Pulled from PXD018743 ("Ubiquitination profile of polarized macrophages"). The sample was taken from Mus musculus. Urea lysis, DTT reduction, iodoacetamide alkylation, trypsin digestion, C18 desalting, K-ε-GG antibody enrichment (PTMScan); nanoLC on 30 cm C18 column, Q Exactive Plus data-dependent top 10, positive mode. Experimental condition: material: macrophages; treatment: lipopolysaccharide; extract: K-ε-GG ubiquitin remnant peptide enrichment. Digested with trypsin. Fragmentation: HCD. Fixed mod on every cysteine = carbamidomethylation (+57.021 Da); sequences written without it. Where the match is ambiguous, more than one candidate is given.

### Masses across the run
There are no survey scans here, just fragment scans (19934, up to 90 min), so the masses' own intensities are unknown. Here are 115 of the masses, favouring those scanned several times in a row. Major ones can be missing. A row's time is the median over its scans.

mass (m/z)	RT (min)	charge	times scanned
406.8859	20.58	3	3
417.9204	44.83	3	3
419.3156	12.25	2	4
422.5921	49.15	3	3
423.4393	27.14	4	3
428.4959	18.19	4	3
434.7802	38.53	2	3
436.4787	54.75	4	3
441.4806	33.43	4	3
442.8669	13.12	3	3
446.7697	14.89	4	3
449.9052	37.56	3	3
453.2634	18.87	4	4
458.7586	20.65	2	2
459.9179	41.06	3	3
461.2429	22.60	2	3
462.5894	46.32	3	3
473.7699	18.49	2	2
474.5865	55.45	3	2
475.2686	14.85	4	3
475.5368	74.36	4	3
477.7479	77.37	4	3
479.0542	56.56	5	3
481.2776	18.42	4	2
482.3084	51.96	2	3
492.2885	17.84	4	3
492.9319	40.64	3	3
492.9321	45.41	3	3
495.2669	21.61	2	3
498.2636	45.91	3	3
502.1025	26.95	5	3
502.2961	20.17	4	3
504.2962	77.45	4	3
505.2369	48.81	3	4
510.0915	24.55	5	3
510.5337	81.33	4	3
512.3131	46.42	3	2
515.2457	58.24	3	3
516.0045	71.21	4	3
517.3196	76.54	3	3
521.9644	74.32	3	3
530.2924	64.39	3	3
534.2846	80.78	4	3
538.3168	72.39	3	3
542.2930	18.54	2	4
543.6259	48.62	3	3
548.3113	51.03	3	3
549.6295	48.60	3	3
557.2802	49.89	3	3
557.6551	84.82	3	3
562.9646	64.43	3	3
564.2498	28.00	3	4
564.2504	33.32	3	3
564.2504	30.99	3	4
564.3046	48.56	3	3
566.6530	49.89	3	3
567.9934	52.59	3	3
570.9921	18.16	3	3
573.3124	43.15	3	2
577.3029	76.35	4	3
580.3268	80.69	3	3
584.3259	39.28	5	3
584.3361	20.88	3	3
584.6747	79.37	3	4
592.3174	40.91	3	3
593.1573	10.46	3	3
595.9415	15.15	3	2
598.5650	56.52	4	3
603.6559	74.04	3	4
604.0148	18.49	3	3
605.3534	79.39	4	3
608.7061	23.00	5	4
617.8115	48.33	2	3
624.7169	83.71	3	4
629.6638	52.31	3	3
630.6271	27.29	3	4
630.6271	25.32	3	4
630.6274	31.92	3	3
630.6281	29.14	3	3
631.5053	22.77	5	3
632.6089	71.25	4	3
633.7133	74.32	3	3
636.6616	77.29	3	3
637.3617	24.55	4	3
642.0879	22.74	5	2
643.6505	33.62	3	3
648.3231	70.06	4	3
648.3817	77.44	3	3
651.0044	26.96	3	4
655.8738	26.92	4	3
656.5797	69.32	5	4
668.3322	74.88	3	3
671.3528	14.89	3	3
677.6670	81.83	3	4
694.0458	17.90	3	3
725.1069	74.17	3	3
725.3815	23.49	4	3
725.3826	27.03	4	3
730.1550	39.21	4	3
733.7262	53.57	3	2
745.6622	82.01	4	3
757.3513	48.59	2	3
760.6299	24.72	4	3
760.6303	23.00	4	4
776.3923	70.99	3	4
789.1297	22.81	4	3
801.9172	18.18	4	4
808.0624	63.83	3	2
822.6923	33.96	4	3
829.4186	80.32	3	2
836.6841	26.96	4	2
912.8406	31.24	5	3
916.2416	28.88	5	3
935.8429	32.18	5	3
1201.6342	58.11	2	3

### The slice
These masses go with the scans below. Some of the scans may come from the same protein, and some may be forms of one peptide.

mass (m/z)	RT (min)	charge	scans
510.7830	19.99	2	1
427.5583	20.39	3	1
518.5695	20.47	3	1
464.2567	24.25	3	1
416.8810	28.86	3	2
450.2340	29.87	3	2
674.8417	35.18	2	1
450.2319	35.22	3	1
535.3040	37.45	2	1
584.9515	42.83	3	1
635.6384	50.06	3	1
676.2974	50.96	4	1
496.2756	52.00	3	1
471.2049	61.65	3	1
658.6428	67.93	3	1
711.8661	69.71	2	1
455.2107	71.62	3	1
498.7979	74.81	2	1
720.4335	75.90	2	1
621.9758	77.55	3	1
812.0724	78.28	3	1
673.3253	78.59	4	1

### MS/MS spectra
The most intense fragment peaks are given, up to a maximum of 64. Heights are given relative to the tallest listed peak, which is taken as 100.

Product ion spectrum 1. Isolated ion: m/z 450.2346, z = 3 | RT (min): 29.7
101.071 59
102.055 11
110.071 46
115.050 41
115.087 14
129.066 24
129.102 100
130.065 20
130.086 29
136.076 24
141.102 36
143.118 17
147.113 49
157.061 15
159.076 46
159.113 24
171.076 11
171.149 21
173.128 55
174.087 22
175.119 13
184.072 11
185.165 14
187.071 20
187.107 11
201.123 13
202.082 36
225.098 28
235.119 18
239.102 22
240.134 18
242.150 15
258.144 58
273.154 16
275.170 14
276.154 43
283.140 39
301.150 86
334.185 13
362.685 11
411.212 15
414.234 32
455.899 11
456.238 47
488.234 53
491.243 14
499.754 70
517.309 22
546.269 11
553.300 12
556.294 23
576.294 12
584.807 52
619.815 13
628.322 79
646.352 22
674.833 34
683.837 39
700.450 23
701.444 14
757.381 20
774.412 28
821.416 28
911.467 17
Best match: DAK[GG]VPHVPDEK
Certainty: confident
Protein: Tumor necrosis factor receptor superfamily member 1B (Tnfrsf1b, P25119)
Peak labels:
101.071 59 ?
102.055 11 E immonium
110.071 46 H immonium
115.050 41 ?
115.087 14 ?
129.066 24 ?
129.102 100 y1-H2O
130.065 20 ?
130.086 29 y1-NH3
136.076 24 ?
141.102 36 ?
143.118 17 ?
147.113 49 y1
157.061 15 ?
159.076 46 a2
159.113 24 ?
171.076 11 ?
171.149 21 ?
173.128 55 ?
174.087 22 ?
175.119 13 ?
184.072 11 ?
185.165 14 ?
187.071 20 b2
187.107 11 ?
201.123 13 ?
202.082 36 ?
225.098 28 ?
235.119 18 ?
239.102 22 ?
240.134 18 ?
242.150 15 ?
258.144 58 y2-H2O
273.154 16 ?
275.170 14 ?
276.154 43 y2
283.140 39 ?
301.150 86 ?
334.185 13 internal VPH
362.685 11 y6++
411.212 15 y7++
414.234 32 ?
455.899 11 ?
456.238 47 ?
488.234 53 y4
491.243 14 ?
499.754 70 ?
517.309 22 ?
546.269 11 internal PHVPD
553.300 12 ?
556.294 23 ?
576.294 12 ?
584.807 52 ?
619.815 13 ?
628.322 79 ?
646.352 22 ?
674.833 34 ?
683.837 39 ?
700.450 23 ?
701.444 14 ?
757.381 20 ?
774.412 28 ?
821.416 28 y7
911.467 17 ?

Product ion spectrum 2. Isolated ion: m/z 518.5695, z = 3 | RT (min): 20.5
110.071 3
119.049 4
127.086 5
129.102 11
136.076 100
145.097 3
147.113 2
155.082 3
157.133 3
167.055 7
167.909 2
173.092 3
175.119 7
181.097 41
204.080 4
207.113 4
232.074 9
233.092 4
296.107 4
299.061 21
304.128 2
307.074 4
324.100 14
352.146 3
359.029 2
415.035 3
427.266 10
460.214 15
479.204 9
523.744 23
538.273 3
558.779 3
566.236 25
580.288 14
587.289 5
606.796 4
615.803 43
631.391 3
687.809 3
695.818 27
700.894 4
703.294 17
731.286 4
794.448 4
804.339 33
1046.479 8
Best match: YCALK[GG]THSGSCR
Certainty: confident
Protein: Tumor necrosis factor receptor superfamily member 1B (Tnfrsf1b, P25119)
Peak labels:
110.071 3 H immonium
119.049 4 ?
127.086 5 ?
129.102 11 ?
136.076 100 Y immonium
145.097 3 ?
147.113 2 ?
155.082 3 ?
157.133 3 ?
167.055 7 ?
167.909 2 ?
173.092 3 ?
175.119 7 y1
181.097 41 ?
204.080 4 internal CA-CO
207.113 4 ?
232.074 9 internal CA
233.092 4 ?
296.107 4 a2
299.061 21 ?
304.128 2 ?
307.074 4 ?
324.100 14 b2
352.146 3 y6++
359.029 2 ?
415.035 3 ?
427.266 10 internal ALK[GG]
460.214 15 ?
479.204 9 y4
523.744 23 y8++
538.273 3 ?
558.779 3 ?
566.236 25 y5
580.288 14 y9++
587.289 5 ?
606.796 4 y10-H2O++
615.803 43 y10++
631.391 3 ?
687.809 3 ?
695.818 27 y11++
700.894 4 ?
703.294 17 y6
731.286 4 ?
794.448 4 ?
804.339 33 y7
1046.479 8 y8

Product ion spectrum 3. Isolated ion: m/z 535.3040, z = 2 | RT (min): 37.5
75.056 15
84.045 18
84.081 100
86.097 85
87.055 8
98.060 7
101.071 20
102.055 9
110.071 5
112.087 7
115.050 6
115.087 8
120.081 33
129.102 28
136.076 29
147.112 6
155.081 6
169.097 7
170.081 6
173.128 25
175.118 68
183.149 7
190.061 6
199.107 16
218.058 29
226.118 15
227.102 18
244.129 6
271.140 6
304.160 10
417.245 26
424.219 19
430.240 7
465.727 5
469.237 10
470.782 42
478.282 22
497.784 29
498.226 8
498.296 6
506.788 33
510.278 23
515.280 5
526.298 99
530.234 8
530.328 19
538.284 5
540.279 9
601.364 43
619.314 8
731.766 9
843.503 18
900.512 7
Best match: EPAK[GG]IIER
Certainty: leaning
Other possibilities: EPK[GG]AIIER, doubtful
Two adjacent residues could be the other way round.
Protein: Titin (Ttn, A2ASS6), if the peptide is right
Peak labels under the best match:
75.056 15 ?
84.045 18 E-H2O immonium
84.081 100 ?
86.097 85 L/I immonium
87.055 8 ?
98.060 7 ?
101.071 20 ?
102.055 9 a1
110.071 5 ?
112.087 7 R-NH3 immonium
115.050 6 ?
115.087 8 ?
120.081 33 ?
129.102 28 ?
136.076 29 ?
147.112 6 ?
155.081 6 ?
169.097 7 ?
170.081 6 ?
173.128 25 ?
175.118 68 y1
183.149 7 ?
190.061 6 ?
199.107 16 a2
218.058 29 ?
226.118 15 ?
227.102 18 b2
244.129 6 ?
271.140 6 ?
304.160 10 y2
417.245 26 y3
424.219 19 ?
430.240 7 ?
465.727 5 ?
469.237 10 ?
470.782 42 y7++
478.282 22 ?
497.784 29 ?
498.226 8 ?
498.296 6 ?
506.788 33 ?
510.278 23 ?
515.280 5 ?
526.298 99 parent-H2O++
530.234 8 ?
530.328 19 y4
538.284 5 ?
540.279 9 b4
601.364 43 ?
619.314 8 ?
731.766 9 ?
843.503 18 y6
900.512 7 ?

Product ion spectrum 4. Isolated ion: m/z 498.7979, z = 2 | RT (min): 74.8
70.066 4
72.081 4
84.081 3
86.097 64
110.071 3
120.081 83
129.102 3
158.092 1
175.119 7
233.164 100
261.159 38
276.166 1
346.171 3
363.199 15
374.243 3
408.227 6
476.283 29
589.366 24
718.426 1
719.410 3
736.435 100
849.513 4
Best match: not identified

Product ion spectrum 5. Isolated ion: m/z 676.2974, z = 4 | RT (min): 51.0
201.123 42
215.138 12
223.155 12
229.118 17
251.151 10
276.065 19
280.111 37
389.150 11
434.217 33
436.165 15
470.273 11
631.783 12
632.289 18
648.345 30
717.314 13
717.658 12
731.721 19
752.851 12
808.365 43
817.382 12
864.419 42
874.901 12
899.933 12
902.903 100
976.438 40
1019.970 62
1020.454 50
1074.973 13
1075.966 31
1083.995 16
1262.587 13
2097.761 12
Best match: LDCFQSFGDQK[GG]TCHSETLGAMR
Certainty: confident
Protein: 2'-5'-oligoadenylate synthase 3 (Oas3, Q8VI93)
Peak labels:
201.123 42 a2
215.138 12 internal TL
223.155 12 ?
229.118 17 b2
251.151 10 ?
276.065 19 internal DC
280.111 37 ?
389.150 11 b3
434.217 33 y4
436.165 15 internal CFQ
470.273 11 ?
631.783 12 y11++
632.289 18 y11++ isotope
648.345 30 y6
717.314 13 ?
717.658 12 ?
731.721 19 ?
752.851 12 y12++
808.365 43 y13-NH3++
817.382 12 ?
864.419 42 y8
874.901 12 ?
899.933 12 ?
902.903 100 y15++
976.438 40 y16++
1019.970 62 ?
1020.454 50 ?
1074.973 13 y18-H2O++
1075.966 31 ?
1083.995 16 ?
1262.587 13 ?
2097.761 12 ?

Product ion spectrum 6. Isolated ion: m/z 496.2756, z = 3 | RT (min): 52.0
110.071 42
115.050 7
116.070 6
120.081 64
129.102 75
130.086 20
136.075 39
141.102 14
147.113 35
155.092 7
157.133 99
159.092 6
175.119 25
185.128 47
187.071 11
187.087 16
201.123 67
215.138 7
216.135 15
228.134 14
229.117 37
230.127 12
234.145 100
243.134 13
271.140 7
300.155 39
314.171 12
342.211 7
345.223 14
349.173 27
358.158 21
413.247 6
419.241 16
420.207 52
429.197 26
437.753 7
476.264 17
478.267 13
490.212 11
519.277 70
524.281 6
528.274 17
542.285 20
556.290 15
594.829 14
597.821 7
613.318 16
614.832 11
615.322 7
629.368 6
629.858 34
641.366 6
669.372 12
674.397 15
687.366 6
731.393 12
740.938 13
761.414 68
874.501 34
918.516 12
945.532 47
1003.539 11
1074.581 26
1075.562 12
Best match: LADLEALK[GG]VADSK
Certainty: confident
Protein: Ribonuclease H2 subunit A (Rnaseh2a, Q9CWY8)
Peak labels:
110.071 42 ?
115.050 7 ?
116.070 6 ?
120.081 64 ?
129.102 75 y1-H2O
130.086 20 y1-NH3
136.075 39 ?
141.102 14 ?
147.113 35 y1
155.092 7 ?
157.133 99 a2
159.092 6 ?
175.119 25 ?
185.128 47 b2
187.071 11 internal AD
187.087 16 ?
201.123 67 internal DL-CO
215.138 7 internal LE-CO
216.135 15 y2-H2O
228.134 14 ?
229.117 37 internal DL
230.127 12 ?
234.145 100 y2
243.134 13 internal LE
271.140 7 ?
300.155 39 b3
314.171 12 internal LEA
342.211 7 internal K[GG]V
345.223 14 ?
349.173 27 y3
358.158 21 internal DLE
413.247 6 internal K[GG]VA
419.241 16 ?
420.207 52 y4
429.197 26 internal ADLE
437.753 7 y7++
476.264 17 b8-NH3++
478.267 13 ?
490.212 11 ?
519.277 70 y5
524.281 6 ?
528.274 17 internal K[GG]VAD
542.285 20 b5
556.290 15 ?
594.829 14 ?
597.821 7 ?
613.318 16 b6
614.832 11 ?
615.322 7 ?
629.368 6 ?
629.858 34 ?
641.366 6 ?
669.372 12 ?
674.397 15 ?
687.366 6 y12++
731.393 12 ?
740.938 13 ?
761.414 68 y6
874.501 34 y7
918.516 12 ?
945.532 47 y8
1003.539 11 ?
1074.581 26 y9
1075.562 12 ?

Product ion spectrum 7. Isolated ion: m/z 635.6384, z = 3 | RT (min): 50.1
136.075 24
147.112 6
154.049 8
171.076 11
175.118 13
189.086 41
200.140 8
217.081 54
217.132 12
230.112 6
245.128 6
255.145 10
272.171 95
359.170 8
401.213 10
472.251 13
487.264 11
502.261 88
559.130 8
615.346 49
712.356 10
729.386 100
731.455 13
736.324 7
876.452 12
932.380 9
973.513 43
Best match: SETQK[GG]EDPFNLTEPR
Certainty: confident
Protein: Zinc finger protein 281 (Znf281, Q99LI5)
Peak labels:
136.075 24 ?
147.112 6 ?
154.049 8 ?
171.076 11 ?
175.118 13 y1
189.086 41 a2
200.140 8 ?
217.081 54 b2
217.132 12 internal PF-CO
230.112 6 internal TQ
245.128 6 internal PF
255.145 10 y2-NH3
272.171 95 y2
359.170 8 internal PFN
401.213 10 y3
472.251 13 internal TQK[GG]
487.264 11 y8++
502.261 88 y4
559.130 8 ?
615.346 49 y5
712.356 10 y6-NH3
729.386 100 y6
731.455 13 ?
736.324 7 ?
876.452 12 y7
932.380 9 ?
973.513 43 y8

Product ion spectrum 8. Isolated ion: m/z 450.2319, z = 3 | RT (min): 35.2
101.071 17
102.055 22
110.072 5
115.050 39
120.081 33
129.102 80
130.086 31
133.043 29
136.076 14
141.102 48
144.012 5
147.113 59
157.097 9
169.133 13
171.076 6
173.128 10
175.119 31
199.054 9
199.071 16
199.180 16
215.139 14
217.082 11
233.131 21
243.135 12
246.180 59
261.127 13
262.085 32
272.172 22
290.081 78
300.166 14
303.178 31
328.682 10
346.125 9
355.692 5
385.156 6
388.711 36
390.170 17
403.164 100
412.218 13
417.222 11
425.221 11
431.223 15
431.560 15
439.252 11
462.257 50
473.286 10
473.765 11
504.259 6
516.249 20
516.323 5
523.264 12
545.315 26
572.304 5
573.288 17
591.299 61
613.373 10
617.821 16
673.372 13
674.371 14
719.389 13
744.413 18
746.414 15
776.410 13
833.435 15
Best match: CELIK[GG]ESEVK
Certainty: confident
Protein: Serine/threonine-protein phosphatase 4 catalytic subunit (Ppp4c, P97470)
Peak labels:
101.071 17 ?
102.055 22 E immonium
110.072 5 ?
115.050 39 ?
120.081 33 ?
129.102 80 y1-H2O
130.086 31 y1-NH3
133.043 29 a1
136.076 14 ?
141.102 48 ?
144.012 5 ?
147.113 59 y1
157.097 9 ?
169.133 13 ?
171.076 6 ?
173.128 10 ?
175.119 31 ?
199.054 9 ?
199.071 16 internal ES-H2O
199.180 16 ?
215.139 14 internal EL-CO
217.082 11 internal ES
233.131 21 ?
243.135 12 internal EL
246.180 59 y2
261.127 13 ?
262.085 32 a2
272.172 22 ?
290.081 78 b2
300.166 14 ?
303.178 31 ?
328.682 10 ?
346.125 9 internal ESE
355.692 5 ?
385.156 6 b3-H2O
388.711 36 ?
390.170 17 ?
403.164 100 b3
412.218 13 ?
417.222 11 y6++
425.221 11 ?
431.223 15 ?
431.560 15 ?
439.252 11 ?
462.257 50 y4
473.286 10 ?
473.765 11 y7++
504.259 6 ?
516.249 20 b4
516.323 5 ?
523.264 12 ?
545.315 26 ?
572.304 5 internal IK[GG]ES
573.288 17 y5-H2O
591.299 61 y5
613.373 10 ?
617.821 16 ?
673.372 13 ?
674.371 14 ?
719.389 13 ?
744.413 18 ?
746.414 15 ?
776.410 13 ?
833.435 15 y6

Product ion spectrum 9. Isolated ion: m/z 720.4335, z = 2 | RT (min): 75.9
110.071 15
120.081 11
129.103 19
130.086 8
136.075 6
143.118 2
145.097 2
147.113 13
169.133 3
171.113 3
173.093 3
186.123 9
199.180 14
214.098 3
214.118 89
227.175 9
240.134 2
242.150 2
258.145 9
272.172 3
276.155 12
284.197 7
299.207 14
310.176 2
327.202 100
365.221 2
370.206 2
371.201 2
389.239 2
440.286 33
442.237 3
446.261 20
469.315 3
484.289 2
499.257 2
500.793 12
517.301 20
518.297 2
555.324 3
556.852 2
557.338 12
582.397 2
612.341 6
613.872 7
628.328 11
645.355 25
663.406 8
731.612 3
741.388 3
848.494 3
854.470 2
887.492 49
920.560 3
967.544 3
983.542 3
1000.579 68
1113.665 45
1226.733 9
Best match: AAAIIIQRK[GG]WR
Certainty: leaning
Protein: Abnormal spindle-like microcephaly-associated protein homolog (Aspm, Q8CJ27), if the peptide is right
Peak labels:
110.071 15 ?
120.081 11 ?
129.103 19 ?
130.086 8 ?
136.075 6 ?
143.118 2 ?
145.097 2 ?
147.113 13 ?
169.133 3 ?
171.113 3 ?
173.093 3 ?
186.123 9 a3
199.180 14 internal II-CO
214.098 3 ?
214.118 89 b3
227.175 9 internal II
240.134 2 ?
242.150 2 internal IQ
258.145 9 ?
272.172 3 ?
276.155 12 ?
284.197 7 ?
299.207 14 a4
310.176 2 ?
327.202 100 b4
365.221 2 ?
370.206 2 ?
371.201 2 ?
389.239 2 ?
440.286 33 b5
442.237 3 ?
446.261 20 ?
469.315 3 ?
484.289 2 ?
499.257 2 ?
500.793 12 y6++
517.301 20 ?
518.297 2 ?
555.324 3 ?
556.852 2 ?
557.338 12 y7++
582.397 2 ?
612.341 6 ?
613.872 7 y8++
628.328 11 ?
645.355 25 ?
663.406 8 ?
731.612 3 ?
741.388 3 ?
848.494 3 ?
854.470 2 ?
887.492 49 y5
920.560 3 ?
967.544 3 ?
983.542 3 ?
1000.579 68 y6
1113.665 45 y7
1226.733 9 ?

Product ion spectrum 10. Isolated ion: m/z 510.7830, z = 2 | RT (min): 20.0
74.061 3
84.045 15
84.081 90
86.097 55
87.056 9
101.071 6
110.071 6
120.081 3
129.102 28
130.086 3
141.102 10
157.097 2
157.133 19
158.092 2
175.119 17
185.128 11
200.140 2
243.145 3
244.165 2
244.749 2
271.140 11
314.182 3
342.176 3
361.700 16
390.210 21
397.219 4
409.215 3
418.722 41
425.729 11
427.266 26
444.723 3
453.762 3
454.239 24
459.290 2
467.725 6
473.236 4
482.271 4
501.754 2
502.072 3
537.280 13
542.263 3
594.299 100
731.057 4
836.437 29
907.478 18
Best match: IAK[GG]GGAYAR
Certainty: confident
Protein: 2'-5'-oligoadenylate synthase 3 (Oas3, Q8VI93)
Peak labels:
74.061 3 ?
84.045 15 ?
84.081 90 ?
86.097 55 L/I immonium
87.056 9 ?
101.071 6 ?
110.071 6 ?
120.081 3 ?
129.102 28 ?
130.086 3 ?
141.102 10 ?
157.097 2 ?
157.133 19 a2
158.092 2 y1-NH3
175.119 17 y1
185.128 11 b2
200.140 2 ?
243.145 3 ?
244.165 2 ?
244.749 2 ?
271.140 11 ?
314.182 3 internal AK[GG]
342.176 3 ?
361.700 16 ?
390.210 21 ?
397.219 4 ?
409.215 3 y3
418.722 41 y7++
425.729 11 ?
427.266 26 b3
444.723 3 ?
453.762 3 ?
454.239 24 y8++
459.290 2 ?
467.725 6 ?
473.236 4 ?
482.271 4 ?
501.754 2 ?
502.072 3 ?
537.280 13 y5
542.263 3 ?
594.299 100 y6
731.057 4 ?
836.437 29 y7
907.478 18 y8

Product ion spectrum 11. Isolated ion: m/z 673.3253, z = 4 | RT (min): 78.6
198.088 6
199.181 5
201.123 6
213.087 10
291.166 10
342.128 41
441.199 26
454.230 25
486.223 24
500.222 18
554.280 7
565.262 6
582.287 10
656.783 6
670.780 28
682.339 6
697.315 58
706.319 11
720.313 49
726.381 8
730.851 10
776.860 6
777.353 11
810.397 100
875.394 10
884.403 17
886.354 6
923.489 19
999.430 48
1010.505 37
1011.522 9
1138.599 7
Best match: SCHDK[GG]SGIPDEVLQSILDQYSGK
Certainty: confident
Protein: Zinc finger protein 281 (Znf281, Q99LI5)
Peak labels:
198.088 6 ?
199.181 5 ?
201.123 6 internal SI
213.087 10 internal PD
291.166 10 y3
342.128 41 internal PDE
441.199 26 internal PDEV
454.230 25 y4
486.223 24 ?
500.222 18 b8++
554.280 7 internal PDEVL
565.262 6 y5-NH3
582.287 10 y5
656.783 6 ?
670.780 28 b11++
682.339 6 internal PDEVLQ
697.315 58 y6
706.319 11 ?
720.313 49 b12++
726.381 8 ?
730.851 10 ?
776.860 6 b13++
777.353 11 ?
810.397 100 y7
875.394 10 b15-H2O++
884.403 17 b15++
886.354 6 b7
923.489 19 y8
999.430 48 b8
1010.505 37 y9
1011.522 9 ?
1138.599 7 ?

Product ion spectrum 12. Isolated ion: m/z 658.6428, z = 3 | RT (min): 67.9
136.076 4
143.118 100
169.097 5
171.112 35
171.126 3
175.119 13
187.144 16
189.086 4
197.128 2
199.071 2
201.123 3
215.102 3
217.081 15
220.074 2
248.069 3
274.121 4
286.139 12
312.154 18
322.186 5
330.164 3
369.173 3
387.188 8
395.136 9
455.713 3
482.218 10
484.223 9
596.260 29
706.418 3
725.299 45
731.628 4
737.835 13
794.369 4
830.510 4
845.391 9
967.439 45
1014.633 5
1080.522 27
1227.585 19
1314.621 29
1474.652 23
Best match: AVDTICSFLK[GG]ENCFR
Certainty: confident
Protein: 2'-5'-oligoadenylate synthase 3 (Oas3, Q8VI93)
Peak labels:
136.076 4 ?
143.118 100 a2
169.097 5 ?
171.112 35 b2
171.126 3 ?
175.119 13 y1
187.144 16 ?
189.086 4 internal DT-CO
197.128 2 ?
199.071 2 internal DT-H2O
201.123 3 ?
215.102 3 internal VD
217.081 15 internal DT
220.074 2 internal CS-CO
248.069 3 internal CS
274.121 4 internal IC
286.139 12 b3
312.154 18 internal DTI-H2O
322.186 5 y2
330.164 3 internal DTI
369.173 3 b4-H2O
387.188 8 b4
395.136 9 internal CSF
455.713 3 ?
482.218 10 y3
484.223 9 y6++
596.260 29 y4
706.418 3 ?
725.299 45 y5
731.628 4 ?
737.835 13 y10++
794.369 4 y11++
830.510 4 ?
845.391 9 ?
967.439 45 y6
1014.633 5 ?
1080.522 27 y7
1227.585 19 y8
1314.621 29 y9
1474.652 23 y10

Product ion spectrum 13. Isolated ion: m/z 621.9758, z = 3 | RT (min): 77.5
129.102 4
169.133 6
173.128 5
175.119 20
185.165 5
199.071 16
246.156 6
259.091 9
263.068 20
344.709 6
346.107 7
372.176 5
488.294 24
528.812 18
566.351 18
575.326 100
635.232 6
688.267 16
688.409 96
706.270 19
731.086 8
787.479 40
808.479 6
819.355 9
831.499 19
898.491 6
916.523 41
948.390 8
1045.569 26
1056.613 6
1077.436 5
Best match: M[Oxidation]DTVGDALEEVLSK[GG]AR
Certainty: confident
Protein: Growth arrest and DNA damage-inducible protein GADD45 alpha (Gadd45a, P48316)
Peak labels:
129.102 4 ?
169.133 6 ?
173.128 5 ?
175.119 20 y1
185.165 5 ?
199.071 16 b2-CH4SO
246.156 6 y2
259.091 9 internal EE
263.068 20 b2
344.709 6 y5++
346.107 7 b3-H2O
372.176 5 internal LEE
488.294 24 y3
528.812 18 ?
566.351 18 ?
575.326 100 y4
635.232 6 b6
688.267 16 b7-H2O
688.409 96 y5
706.270 19 b7
731.086 8 ?
787.479 40 y6
808.479 6 ?
819.355 9 b8
831.499 19 ?
898.491 6 ?
916.523 41 y7
948.390 8 b9
1045.569 26 y8
1056.613 6 ?
1077.436 5 b10

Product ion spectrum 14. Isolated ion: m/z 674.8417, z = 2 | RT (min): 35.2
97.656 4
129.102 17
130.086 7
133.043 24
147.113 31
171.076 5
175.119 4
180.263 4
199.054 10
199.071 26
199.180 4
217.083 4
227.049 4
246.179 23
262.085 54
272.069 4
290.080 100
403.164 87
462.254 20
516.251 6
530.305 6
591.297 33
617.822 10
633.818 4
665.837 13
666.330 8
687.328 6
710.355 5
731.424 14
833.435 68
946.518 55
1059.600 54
The same neutral mass as scan 8, in a different charge state and at about the same time. Shared peaks include that scan's b2, b3, b4, y1, y2, y4, y5 and y6.
Best match: CELIK[GG]ESEVK
Certainty: confident
Protein: Serine/threonine-protein phosphatase 4 catalytic subunit (Ppp4c, P97470)
Peak labels:
97.656 4 ?
129.102 17 y1-H2O
130.086 7 y1-NH3
133.043 24 a1
147.113 31 y1
171.076 5 ?
175.119 4 ?
180.263 4 ?
199.054 10 ?
199.071 26 internal ES-H2O
199.180 4 ?
217.083 4 internal ES
227.049 4 ?
246.179 23 y2
262.085 54 a2
272.069 4 b2-H2O
290.080 100 b2
403.164 87 b3
462.254 20 y4
516.251 6 b4
530.305 6 y8++
591.297 33 y5
617.822 10 ?
633.818 4 ?
665.837 13 parent-H2O++
666.330 8 parent-NH3++
687.328 6 ?
710.355 5 ?
731.424 14 ?
833.435 68 y6
946.518 55 y7
1059.600 54 y8

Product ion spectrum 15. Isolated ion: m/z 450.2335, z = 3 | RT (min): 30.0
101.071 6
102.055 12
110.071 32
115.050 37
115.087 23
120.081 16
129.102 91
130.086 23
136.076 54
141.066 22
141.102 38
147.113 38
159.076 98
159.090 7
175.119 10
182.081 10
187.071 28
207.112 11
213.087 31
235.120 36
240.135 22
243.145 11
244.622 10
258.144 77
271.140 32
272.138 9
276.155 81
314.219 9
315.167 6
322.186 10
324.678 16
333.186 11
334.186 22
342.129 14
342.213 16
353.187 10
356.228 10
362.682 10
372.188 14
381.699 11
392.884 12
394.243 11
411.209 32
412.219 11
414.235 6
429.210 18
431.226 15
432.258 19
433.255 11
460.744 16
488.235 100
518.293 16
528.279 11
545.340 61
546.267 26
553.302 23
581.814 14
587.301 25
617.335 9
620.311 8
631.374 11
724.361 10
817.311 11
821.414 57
Same precursor as scan 1 and at about the same time. The peaks in common include scan 1's b2, y1, y2, y4, y6++, y7 and y7++.
Best match: DAK[GG]VPHVPDEK
Certainty: confident
Protein: Tumor necrosis factor receptor superfamily member 1B (Tnfrsf1b, P25119)
Peak labels:
101.071 6 ?
102.055 12 E immonium
110.071 32 H immonium
115.050 37 ?
115.087 23 ?
120.081 16 ?
129.102 91 y1-H2O
130.086 23 y1-NH3
136.076 54 ?
141.066 22 ?
141.102 38 ?
147.113 38 y1
159.076 98 a2
159.090 7 ?
175.119 10 ?
182.081 10 ?
187.071 28 b2
207.112 11 ?
213.087 31 internal PD
235.120 36 internal PH
240.135 22 ?
243.145 11 ?
244.622 10 y4++
258.144 77 y2-H2O
271.140 32 ?
272.138 9 ?
276.155 81 y2
314.219 9 internal K[GG]V-CO
315.167 6 ?
322.186 10 ?
324.678 16 ?
333.186 11 ?
334.186 22 internal VPH
342.129 14 internal PDE
342.213 16 internal K[GG]V
353.187 10 ?
356.228 10 ?
362.682 10 y6++
372.188 14 ?
381.699 11 b6++
392.884 12 ?
394.243 11 ?
411.209 32 y7++
412.219 11 ?
414.235 6 ?
429.210 18 b3
431.226 15 b7++
432.258 19 ?
433.255 11 internal VPHV
460.744 16 y8++
488.235 100 y4
518.293 16 ?
528.279 11 b4
545.340 61 ?
546.267 26 internal PHVPD
553.302 23 ?
581.814 14 y9++
587.301 25 y5
617.335 9 y10++
620.311 8 ?
631.374 11 ?
724.361 10 y6
817.311 11 ?
821.414 57 y7

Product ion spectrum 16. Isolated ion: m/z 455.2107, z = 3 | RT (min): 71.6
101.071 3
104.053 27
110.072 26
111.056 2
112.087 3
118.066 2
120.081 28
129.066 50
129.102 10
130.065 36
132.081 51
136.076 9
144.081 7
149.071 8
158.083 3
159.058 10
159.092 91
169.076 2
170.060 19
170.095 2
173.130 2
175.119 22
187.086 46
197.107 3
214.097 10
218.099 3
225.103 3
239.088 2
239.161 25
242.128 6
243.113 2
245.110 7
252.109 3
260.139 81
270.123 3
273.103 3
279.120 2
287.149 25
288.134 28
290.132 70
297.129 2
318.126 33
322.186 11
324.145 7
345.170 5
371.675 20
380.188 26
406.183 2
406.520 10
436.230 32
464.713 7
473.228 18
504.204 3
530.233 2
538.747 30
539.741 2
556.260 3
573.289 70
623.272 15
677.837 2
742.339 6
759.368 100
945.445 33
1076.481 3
Best match: TWMWWHNFR
Certainty: confident
Protein: Protein arginine N-methyltransferase 5 (Prmt5, Q8CIG8)
Peak labels:
101.071 3 ?
104.053 27 M immonium
110.072 26 H immonium
111.056 2 ?
112.087 3 R-NH3 immonium
118.066 2 ?
120.081 28 F immonium
129.066 50 ?
129.102 10 ?
130.065 36 ?
132.081 51 ?
136.076 9 ?
144.081 7 ?
149.071 8 ?
158.083 3 ?
159.058 10 ?
159.092 91 W immonium
169.076 2 ?
170.060 19 ?
170.095 2 ?
173.130 2 ?
175.119 22 y1
187.086 46 ?
197.107 3 ?
214.097 10 ?
218.099 3 ?
225.103 3 ?
239.088 2 ?
239.161 25 ?
242.128 6 ?
243.113 2 ?
245.110 7 ?
252.109 3 internal HN
260.139 81 a2
270.123 3 b2-H2O
273.103 3 ?
279.120 2 ?
287.149 25 y4++
288.134 28 b2
290.132 70 internal WM-CO
297.129 2 ?
318.126 33 internal WM
322.186 11 y2
324.145 7 internal WH
345.170 5 ?
371.675 20 y5-NH3++
380.188 26 y5++
406.183 2 ?
406.520 10 ?
436.230 32 y3
464.713 7 y6-NH3++
473.228 18 y6++
504.204 3 internal WMW
530.233 2 y7-NH3++
538.747 30 y7++
539.741 2 ?
556.260 3 y4-NH3
573.289 70 y4
623.272 15 y8-NH3++
677.837 2 ?
742.339 6 y5-NH3
759.368 100 y5
945.445 33 y6
1076.481 3 y7

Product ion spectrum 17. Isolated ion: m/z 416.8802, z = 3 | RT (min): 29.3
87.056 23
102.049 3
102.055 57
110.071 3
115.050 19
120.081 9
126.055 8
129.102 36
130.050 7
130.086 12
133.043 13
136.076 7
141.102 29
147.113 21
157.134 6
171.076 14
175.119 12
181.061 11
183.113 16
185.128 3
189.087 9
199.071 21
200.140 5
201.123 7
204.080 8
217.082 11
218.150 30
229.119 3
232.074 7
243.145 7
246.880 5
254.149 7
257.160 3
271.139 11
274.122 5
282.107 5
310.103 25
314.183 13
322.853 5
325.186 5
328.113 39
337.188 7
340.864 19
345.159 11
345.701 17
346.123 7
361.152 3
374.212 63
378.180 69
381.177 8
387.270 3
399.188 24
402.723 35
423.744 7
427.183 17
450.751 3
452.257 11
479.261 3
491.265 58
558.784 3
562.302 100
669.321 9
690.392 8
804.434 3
Best match: ESEVK[GG]ALCAK
Certainty: confident
Protein: Serine/threonine-protein phosphatase 4 catalytic subunit (Ppp4c, P97470)
Peak labels:
87.056 23 ?
102.049 3 ?
102.055 57 a1
110.071 3 ?
115.050 19 ?
120.081 9 ?
126.055 8 ?
129.102 36 y1-H2O
130.050 7 ?
130.086 12 y1-NH3
133.043 13 C(cam) immonium
136.076 7 ?
141.102 29 ?
147.113 21 y1
157.134 6 internal AL-CO
171.076 14 ?
175.119 12 ?
181.061 11 ?
183.113 16 ?
185.128 3 internal AL
189.087 9 a2
199.071 21 b2-H2O
200.140 5 y2-H2O
201.123 7 y2-NH3
204.080 8 internal CA-CO
217.082 11 b2
218.150 30 y2
229.119 3 internal EV
232.074 7 internal CA
243.145 7 ?
246.880 5 ?
254.149 7 ?
257.160 3 ?
271.139 11 ?
274.122 5 internal LC
282.107 5 ?
310.103 25 ?
314.183 13 internal K[GG]A
322.853 5 ?
325.186 5 ?
328.113 39 b3-H2O
337.188 7 ?
340.864 19 ?
345.159 11 internal ALC
345.701 17 ?
346.123 7 b3
361.152 3 y3-NH3
374.212 63 ?
378.180 69 y3
381.177 8 ?
387.270 3 ?
399.188 24 ?
402.723 35 y6++
423.744 7 ?
427.183 17 b4-H2O
450.751 3 ?
452.257 11 y7++
479.261 3 ?
491.265 58 y4
558.784 3 ?
562.302 100 y5
669.321 9 b5-H2O
690.392 8 ?
804.434 3 y6

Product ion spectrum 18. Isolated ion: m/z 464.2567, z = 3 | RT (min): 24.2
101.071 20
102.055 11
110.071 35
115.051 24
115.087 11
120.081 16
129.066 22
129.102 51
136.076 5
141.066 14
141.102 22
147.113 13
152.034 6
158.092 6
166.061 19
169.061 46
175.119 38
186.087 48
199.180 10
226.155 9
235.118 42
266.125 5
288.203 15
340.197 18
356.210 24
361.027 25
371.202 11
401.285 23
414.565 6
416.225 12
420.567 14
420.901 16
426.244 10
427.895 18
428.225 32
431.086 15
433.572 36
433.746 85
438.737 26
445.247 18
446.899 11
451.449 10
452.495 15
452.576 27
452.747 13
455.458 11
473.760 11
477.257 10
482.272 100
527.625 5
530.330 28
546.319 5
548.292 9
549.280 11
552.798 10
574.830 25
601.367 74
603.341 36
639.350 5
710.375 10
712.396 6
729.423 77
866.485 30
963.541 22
Best match: GQK[GG]PHQAEILR
Certainty: confident
Protein: 2'-5'-oligoadenylate synthase 3 (Oas3, Q8VI93)
Peak labels:
101.071 20 Q immonium
102.055 11 E immonium
110.071 35 H immonium
115.051 24 ?
115.087 11 ?
120.081 16 ?
129.066 22 ?
129.102 51 ?
136.076 5 ?
141.066 14 ?
141.102 22 ?
147.113 13 ?
152.034 6 ?
158.092 6 a2
166.061 19 ?
169.061 46 b2-NH3
175.119 38 y1
186.087 48 b2
199.180 10 ?
226.155 9 ?
235.118 42 internal PH
266.125 5 internal HQ
288.203 15 y2
340.197 18 internal K[GG]P
356.210 24 y6-H2O++
361.027 25 ?
371.202 11 internal QK[GG]
401.285 23 y3
414.565 6 ?
416.225 12 ?
420.567 14 ?
420.901 16 ?
426.244 10 ?
427.895 18 ?
428.225 32 b3
431.086 15 ?
433.572 36 ?
433.746 85 y7++
438.737 26 ?
445.247 18 y10+++
446.899 11 ?
451.449 10 ?
452.495 15 ?
452.576 27 ?
452.747 13 ?
455.458 11 ?
473.760 11 y8-NH3++
477.257 10 internal K[GG]PH
482.272 100 y8++
527.625 5 ?
530.330 28 y4
546.319 5 ?
548.292 9 ?
549.280 11 ?
552.798 10 ?
574.830 25 ?
601.367 74 y5
603.341 36 y9++
639.350 5 ?
710.375 10 ?
712.396 6 y6-NH3
729.423 77 y6
866.485 30 y7
963.541 22 y8

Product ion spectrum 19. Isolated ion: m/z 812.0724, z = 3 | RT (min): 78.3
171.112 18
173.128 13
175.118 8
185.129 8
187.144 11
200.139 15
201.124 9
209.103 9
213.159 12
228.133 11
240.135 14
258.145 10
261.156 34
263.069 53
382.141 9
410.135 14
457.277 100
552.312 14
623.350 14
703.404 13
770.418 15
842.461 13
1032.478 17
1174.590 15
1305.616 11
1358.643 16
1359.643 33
Best match: VASLFDSNQICDK[GG]AFAYLTR isolated at M+1
Certainty: fairly confident
Protein: EPM2A-interacting protein 1 (Epm2aip1, Q8VEH5)
Peak labels:
171.112 18 b2
173.128 13 ?
175.118 8 y1
185.129 8 ?
187.144 11 ?
200.139 15 ?
201.124 9 ?
209.103 9 ?
213.159 12 ?
228.133 11 ?
240.135 14 b3-H2O
258.145 10 b3
261.156 34 ?
263.069 53 ?
382.141 9 ?
410.135 14 ?
457.277 100 ?
552.312 14 y4
623.350 14 y5
703.404 13 ?
770.418 15 y6
842.461 13 ?
1032.478 17 ?
1174.590 15 ?
1305.616 11 ?
1358.643 16 y10
1359.643 33 y10 isotope

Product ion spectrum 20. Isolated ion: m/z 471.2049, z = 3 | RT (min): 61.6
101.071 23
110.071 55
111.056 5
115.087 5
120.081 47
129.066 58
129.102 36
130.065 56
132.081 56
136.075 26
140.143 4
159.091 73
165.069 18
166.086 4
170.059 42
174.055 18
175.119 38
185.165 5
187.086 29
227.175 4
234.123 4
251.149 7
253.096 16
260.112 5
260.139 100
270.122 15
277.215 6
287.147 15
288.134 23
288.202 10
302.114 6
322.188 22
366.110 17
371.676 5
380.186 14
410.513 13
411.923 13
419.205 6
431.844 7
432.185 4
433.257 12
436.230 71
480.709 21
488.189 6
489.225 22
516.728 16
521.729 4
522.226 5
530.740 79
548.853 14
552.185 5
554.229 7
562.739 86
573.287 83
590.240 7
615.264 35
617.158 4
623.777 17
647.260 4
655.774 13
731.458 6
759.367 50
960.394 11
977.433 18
Compared with scan 16, the neutral mass is about 47.98 Da heavier. Shared peaks include scan 16's b2, y1, y2, y3, y4, y4++, y5 and y5++. Shifted by that mass, divided by the ion's charge: that scan's y7++ to 562.739.
Best match: TWM[Oxidation]W[Dioxidation]WHNFR
Certainty: fairly confident
Protein: Protein arginine N-methyltransferase 5 (Prmt5, Q8CIG8)
Peak labels:
101.071 23 ?
110.071 55 H immonium
111.056 5 ?
115.087 5 ?
120.081 47 F immonium
129.066 58 ?
129.102 36 ?
130.065 56 ?
132.081 56 ?
136.075 26 ?
140.143 4 ?
159.091 73 W immonium
165.069 18 ?
166.086 4 ?
170.059 42 ?
174.055 18 ?
175.119 38 y1
185.165 5 ?
187.086 29 ?
227.175 4 ?
234.123 4 ?
251.149 7 ?
253.096 16 ?
260.112 5 ?
260.139 100 a2
270.122 15 b2-H2O
277.215 6 ?
287.147 15 y4++
288.134 23 b2
288.202 10 ?
302.114 6 ?
322.188 22 y2
366.110 17 internal M[Oxidation]W[Dioxidation]
371.676 5 y5-NH3++
380.186 14 y5++
410.513 13 ?
411.923 13 ?
419.205 6 y3-NH3
431.844 7 ?
432.185 4 ?
433.257 12 ?
436.230 71 y3
480.709 21 y6-NH3++
488.189 6 ?
489.225 22 y6++
516.728 16 ?
521.729 4 ?
522.226 5 ?
530.740 79 y7-CH4SO++
548.853 14 ?
552.185 5 ?
554.229 7 y7-NH3++
562.739 86 y7++
573.287 83 y4
590.240 7 ?
615.264 35 ?
617.158 4 ?
623.777 17 y8-CH4SO++
647.260 4 y8-NH3++
655.774 13 y8++
731.458 6 ?
759.367 50 y5
960.394 11 ?
977.433 18 y6

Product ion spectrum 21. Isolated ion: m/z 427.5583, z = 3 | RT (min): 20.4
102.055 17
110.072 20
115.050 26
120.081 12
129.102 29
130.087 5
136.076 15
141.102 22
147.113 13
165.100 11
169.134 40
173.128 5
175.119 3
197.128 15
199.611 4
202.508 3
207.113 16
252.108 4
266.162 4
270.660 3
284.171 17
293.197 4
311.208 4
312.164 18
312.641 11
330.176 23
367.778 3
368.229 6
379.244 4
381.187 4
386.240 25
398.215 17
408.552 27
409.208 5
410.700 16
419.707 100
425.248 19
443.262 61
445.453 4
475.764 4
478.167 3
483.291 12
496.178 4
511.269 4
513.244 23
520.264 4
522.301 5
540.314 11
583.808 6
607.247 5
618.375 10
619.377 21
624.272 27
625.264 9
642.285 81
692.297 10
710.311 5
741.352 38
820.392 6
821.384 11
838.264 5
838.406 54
Best match: VK[GG]TPTSQSYR
Certainty: tentative
Protein: Zinc finger protein 281 (Znf281, Q99LI5), if the peptide is right
Peak labels:
102.055 17 ?
110.072 20 ?
115.050 26 ?
120.081 12 ?
129.102 29 ?
130.087 5 ?
136.076 15 Y immonium
141.102 22 ?
147.113 13 ?
165.100 11 ?
169.134 40 ?
173.128 5 ?
175.119 3 y1
197.128 15 ?
199.611 4 ?
202.508 3 ?
207.113 16 ?
252.108 4 ?
266.162 4 ?
270.660 3 b4++
284.171 17 ?
293.197 4 ?
311.208 4 ?
312.164 18 ?
312.641 11 ?
330.176 23 ?
367.778 3 ?
368.229 6 ?
379.244 4 ?
381.187 4 ?
386.240 25 ?
398.215 17 ?
408.552 27 ?
409.208 5 ?
410.700 16 y7-H2O++
419.707 100 y7++
425.248 19 b3-H2O
443.262 61 b3
445.453 4 ?
475.764 4 ?
478.167 3 ?
483.291 12 ?
496.178 4 ?
511.269 4 ?
513.244 23 ?
520.264 4 ?
522.301 5 b4-H2O
540.314 11 b4
583.808 6 ?
607.247 5 ?
618.375 10 ?
619.377 21 ?
624.272 27 ?
625.264 9 ?
642.285 81 ?
692.297 10 ?
710.311 5 ?
741.352 38 y6
820.392 6 y7-H2O
821.384 11 y7-NH3
838.264 5 ?
838.406 54 y7

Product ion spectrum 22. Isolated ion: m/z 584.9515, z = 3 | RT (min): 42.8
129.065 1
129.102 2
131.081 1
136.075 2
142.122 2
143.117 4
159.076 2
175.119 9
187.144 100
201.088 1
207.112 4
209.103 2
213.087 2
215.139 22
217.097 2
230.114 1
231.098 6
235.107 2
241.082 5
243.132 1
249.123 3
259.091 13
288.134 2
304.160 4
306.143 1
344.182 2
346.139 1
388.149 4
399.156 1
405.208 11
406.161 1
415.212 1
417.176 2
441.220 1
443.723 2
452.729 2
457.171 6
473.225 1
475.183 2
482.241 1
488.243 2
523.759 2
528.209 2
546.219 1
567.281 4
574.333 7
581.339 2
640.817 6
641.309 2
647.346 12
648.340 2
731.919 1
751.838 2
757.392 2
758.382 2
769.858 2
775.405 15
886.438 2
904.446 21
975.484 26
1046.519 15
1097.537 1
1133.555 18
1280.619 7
Best match: TLEEFSAAEQK[GG]TER
Certainty: confident
Protein: Growth arrest and DNA damage-inducible protein GADD45 alpha (Gadd45a, P48316)
Peak labels:
129.065 1 ?
129.102 2 ?
131.081 1 internal SA-CO
136.075 2 ?
142.122 2 ?
143.117 4 ?
159.076 2 internal SA
175.119 9 y1
187.144 100 a2
201.088 1 internal AE
207.112 4 internal FS-CO
209.103 2 ?
213.087 2 internal TE-H2O
215.139 22 b2
217.097 2 internal FS-H2O
230.114 1 internal SAA
231.098 6 internal TE
235.107 2 internal FS
241.082 5 internal EE-H2O
243.132 1 internal LE
249.123 3 ?
259.091 13 internal EE
288.134 2 internal FSA-H2O
304.160 4 y2
306.143 1 internal FSA
344.182 2 b3
346.139 1 ?
388.149 4 internal EEF-H2O
399.156 1 ?
405.208 11 y3
406.161 1 internal EEF
415.212 1 ?
417.176 2 ?
441.220 1 ?
443.723 2 y6-H2O++
452.729 2 y6++
457.171 6 ?
473.225 1 b4
475.183 2 ?
482.241 1 ?
488.243 2 y7++
523.759 2 y8++
528.209 2 ?
546.219 1 ?
567.281 4 y9++
574.333 7 ?
581.339 2 ?
640.817 6 y10++
641.309 2 ?
647.346 12 y4
648.340 2 ?
731.919 1 ?
751.838 2 ?
757.392 2 y5-H2O
758.382 2 y5-NH3
769.858 2 y12++
775.405 15 y5
886.438 2 y6-H2O
904.446 21 y6
975.484 26 y7
1046.519 15 y8
1097.537 1 ?
1133.555 18 y9
1280.619 7 y10

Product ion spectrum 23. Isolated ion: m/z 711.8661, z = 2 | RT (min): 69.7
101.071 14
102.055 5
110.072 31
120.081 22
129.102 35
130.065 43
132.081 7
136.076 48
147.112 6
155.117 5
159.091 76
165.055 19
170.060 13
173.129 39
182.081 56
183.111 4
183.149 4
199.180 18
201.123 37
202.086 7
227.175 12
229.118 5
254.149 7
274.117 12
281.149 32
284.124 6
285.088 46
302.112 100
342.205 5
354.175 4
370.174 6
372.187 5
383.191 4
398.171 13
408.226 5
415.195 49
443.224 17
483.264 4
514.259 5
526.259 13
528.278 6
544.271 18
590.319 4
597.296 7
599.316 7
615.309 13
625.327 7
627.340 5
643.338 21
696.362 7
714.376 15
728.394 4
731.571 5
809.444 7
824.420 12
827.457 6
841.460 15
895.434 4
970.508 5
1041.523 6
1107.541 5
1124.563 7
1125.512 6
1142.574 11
Best match: WDLLAK[GG]EATVY
Certainty: confident
Protein: 2'-5'-oligoadenylate synthase 3 (Oas3, Q8VI93)
Peak labels:
101.071 14 ?
102.055 5 E immonium
110.072 31 ?
120.081 22 ?
129.102 35 ?
130.065 43 ?
132.081 7 ?
136.076 48 Y immonium
147.112 6 ?
155.117 5 ?
159.091 76 W immonium
165.055 19 ?
170.060 13 ?
173.129 39 internal TV-CO
182.081 56 y1
183.111 4 internal TV-H2O
183.149 4 ?
199.180 18 internal LL-CO
201.123 37 internal TV
202.086 7 ?
227.175 12 internal LL
229.118 5 internal DL
254.149 7 ?
274.117 12 a2
281.149 32 y2
284.124 6 ?
285.088 46 ?
302.112 100 b2
342.205 5 ?
354.175 4 internal K[GG]E-H2O
370.174 6 ?
372.187 5 internal K[GG]E
383.191 4 ?
398.171 13 ?
408.226 5 ?
415.195 49 b3
443.224 17 internal AK[GG]E
483.264 4 ?
514.259 5 internal AK[GG]EA
526.259 13 ?
528.278 6 b4
544.271 18 internal K[GG]EAT
590.319 4 ?
597.296 7 ?
599.316 7 b5
615.309 13 ?
625.327 7 ?
627.340 5 ?
643.338 21 ?
696.362 7 ?
714.376 15 ?
728.394 4 ?
731.571 5 ?
809.444 7 ?
824.420 12 y6
827.457 6 ?
841.460 15 b6
895.434 4 ?
970.508 5 b7
1041.523 6 b8
1107.541 5 ?
1124.563 7 b9-H2O
1125.512 6 ?
1142.574 11 b9

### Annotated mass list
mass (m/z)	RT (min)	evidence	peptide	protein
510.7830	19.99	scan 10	IAK[GG]GGAYAR	Oas3
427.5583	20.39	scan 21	VK[GG]TPTSQSYR (uncertain)	Znf281, if the peptide is right
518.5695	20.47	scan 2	YCALK[GG]THSGSCR	Tnfrsf1b
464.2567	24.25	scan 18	GQK[GG]PHQAEILR	Oas3
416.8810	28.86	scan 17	ESEVK[GG]ALCAK	Ppp4c
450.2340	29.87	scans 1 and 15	DAK[GG]VPHVPDEK	Tnfrsf1b
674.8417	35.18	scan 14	CELIK[GG]ESEVK	Ppp4c
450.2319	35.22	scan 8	CELIK[GG]ESEVK	Ppp4c
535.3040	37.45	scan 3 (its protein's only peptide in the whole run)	EPAK[GG]IIER (uncertain)	Ttn, if the peptide is right (rests on one peptide)
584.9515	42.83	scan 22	TLEEFSAAEQK[GG]TER	Gadd45a
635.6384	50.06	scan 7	SETQK[GG]EDPFNLTEPR	Znf281
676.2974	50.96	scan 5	LDCFQSFGDQK[GG]TCHSETLGAMR	Oas3
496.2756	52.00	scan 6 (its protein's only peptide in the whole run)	LADLEALK[GG]VADSK	Rnaseh2a (rests on one peptide)
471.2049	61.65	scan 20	TWM[Oxidation]W[Dioxidation]WHNFR	Prmt5
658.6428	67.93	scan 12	AVDTICSFLK[GG]ENCFR	Oas3
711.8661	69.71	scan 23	WDLLAK[GG]EATVY	Oas3
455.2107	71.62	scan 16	TWMWWHNFR	Prmt5
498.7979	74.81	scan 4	unknown	-
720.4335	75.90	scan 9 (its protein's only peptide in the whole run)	AAAIIIQRK[GG]WR (uncertain)	Aspm, if the peptide is right (rests on one peptide)
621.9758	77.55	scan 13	M[Oxidation]DTVGDALEEVLSK[GG]AR	Gadd45a
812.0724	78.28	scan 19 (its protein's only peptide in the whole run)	VASLFDSNQICDK[GG]AFAYLTR isolated at M+1	Epm2aip1 (rests on one peptide)
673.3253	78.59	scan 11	SCHDK[GG]SGIPDEVLQSILDQYSGK	Znf281

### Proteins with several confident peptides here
- Scans 1, 2 and 15: 2 peptides of Tumor necrosis factor receptor superfamily member 1B (Tnfrsf1b, P25119). These scans cover residues 126-137 and 298-308 of its 474 residues.
- Scans 5, 10, 12, 18 and 23: 5 peptides of 2'-5'-oligoadenylate synthase 3 (Oas3, Q8VI93). These scans cover residues 56-64, 80-101, 540-550, 827-841 and 1105-1115 of its 1138 residues.
- Scans 7 and 11: 2 peptides of Zinc finger protein 281 (Znf281, Q99LI5). These scans cover residues 592-629 of its 893 residues. Scan 21 may belong here too.
- Scans 8, 14 and 17: 2 peptides of Serine/threonine-protein phosphatase 4 catalytic subunit (Ppp4c, P97470). These scans cover residues 17-31 of its 307 residues.
- Scans 13 and 22: 2 peptides of Growth arrest and DNA damage-inducible protein GADD45 alpha (Gadd45a, P48316). These scans cover residues 2-31 of its 165 residues.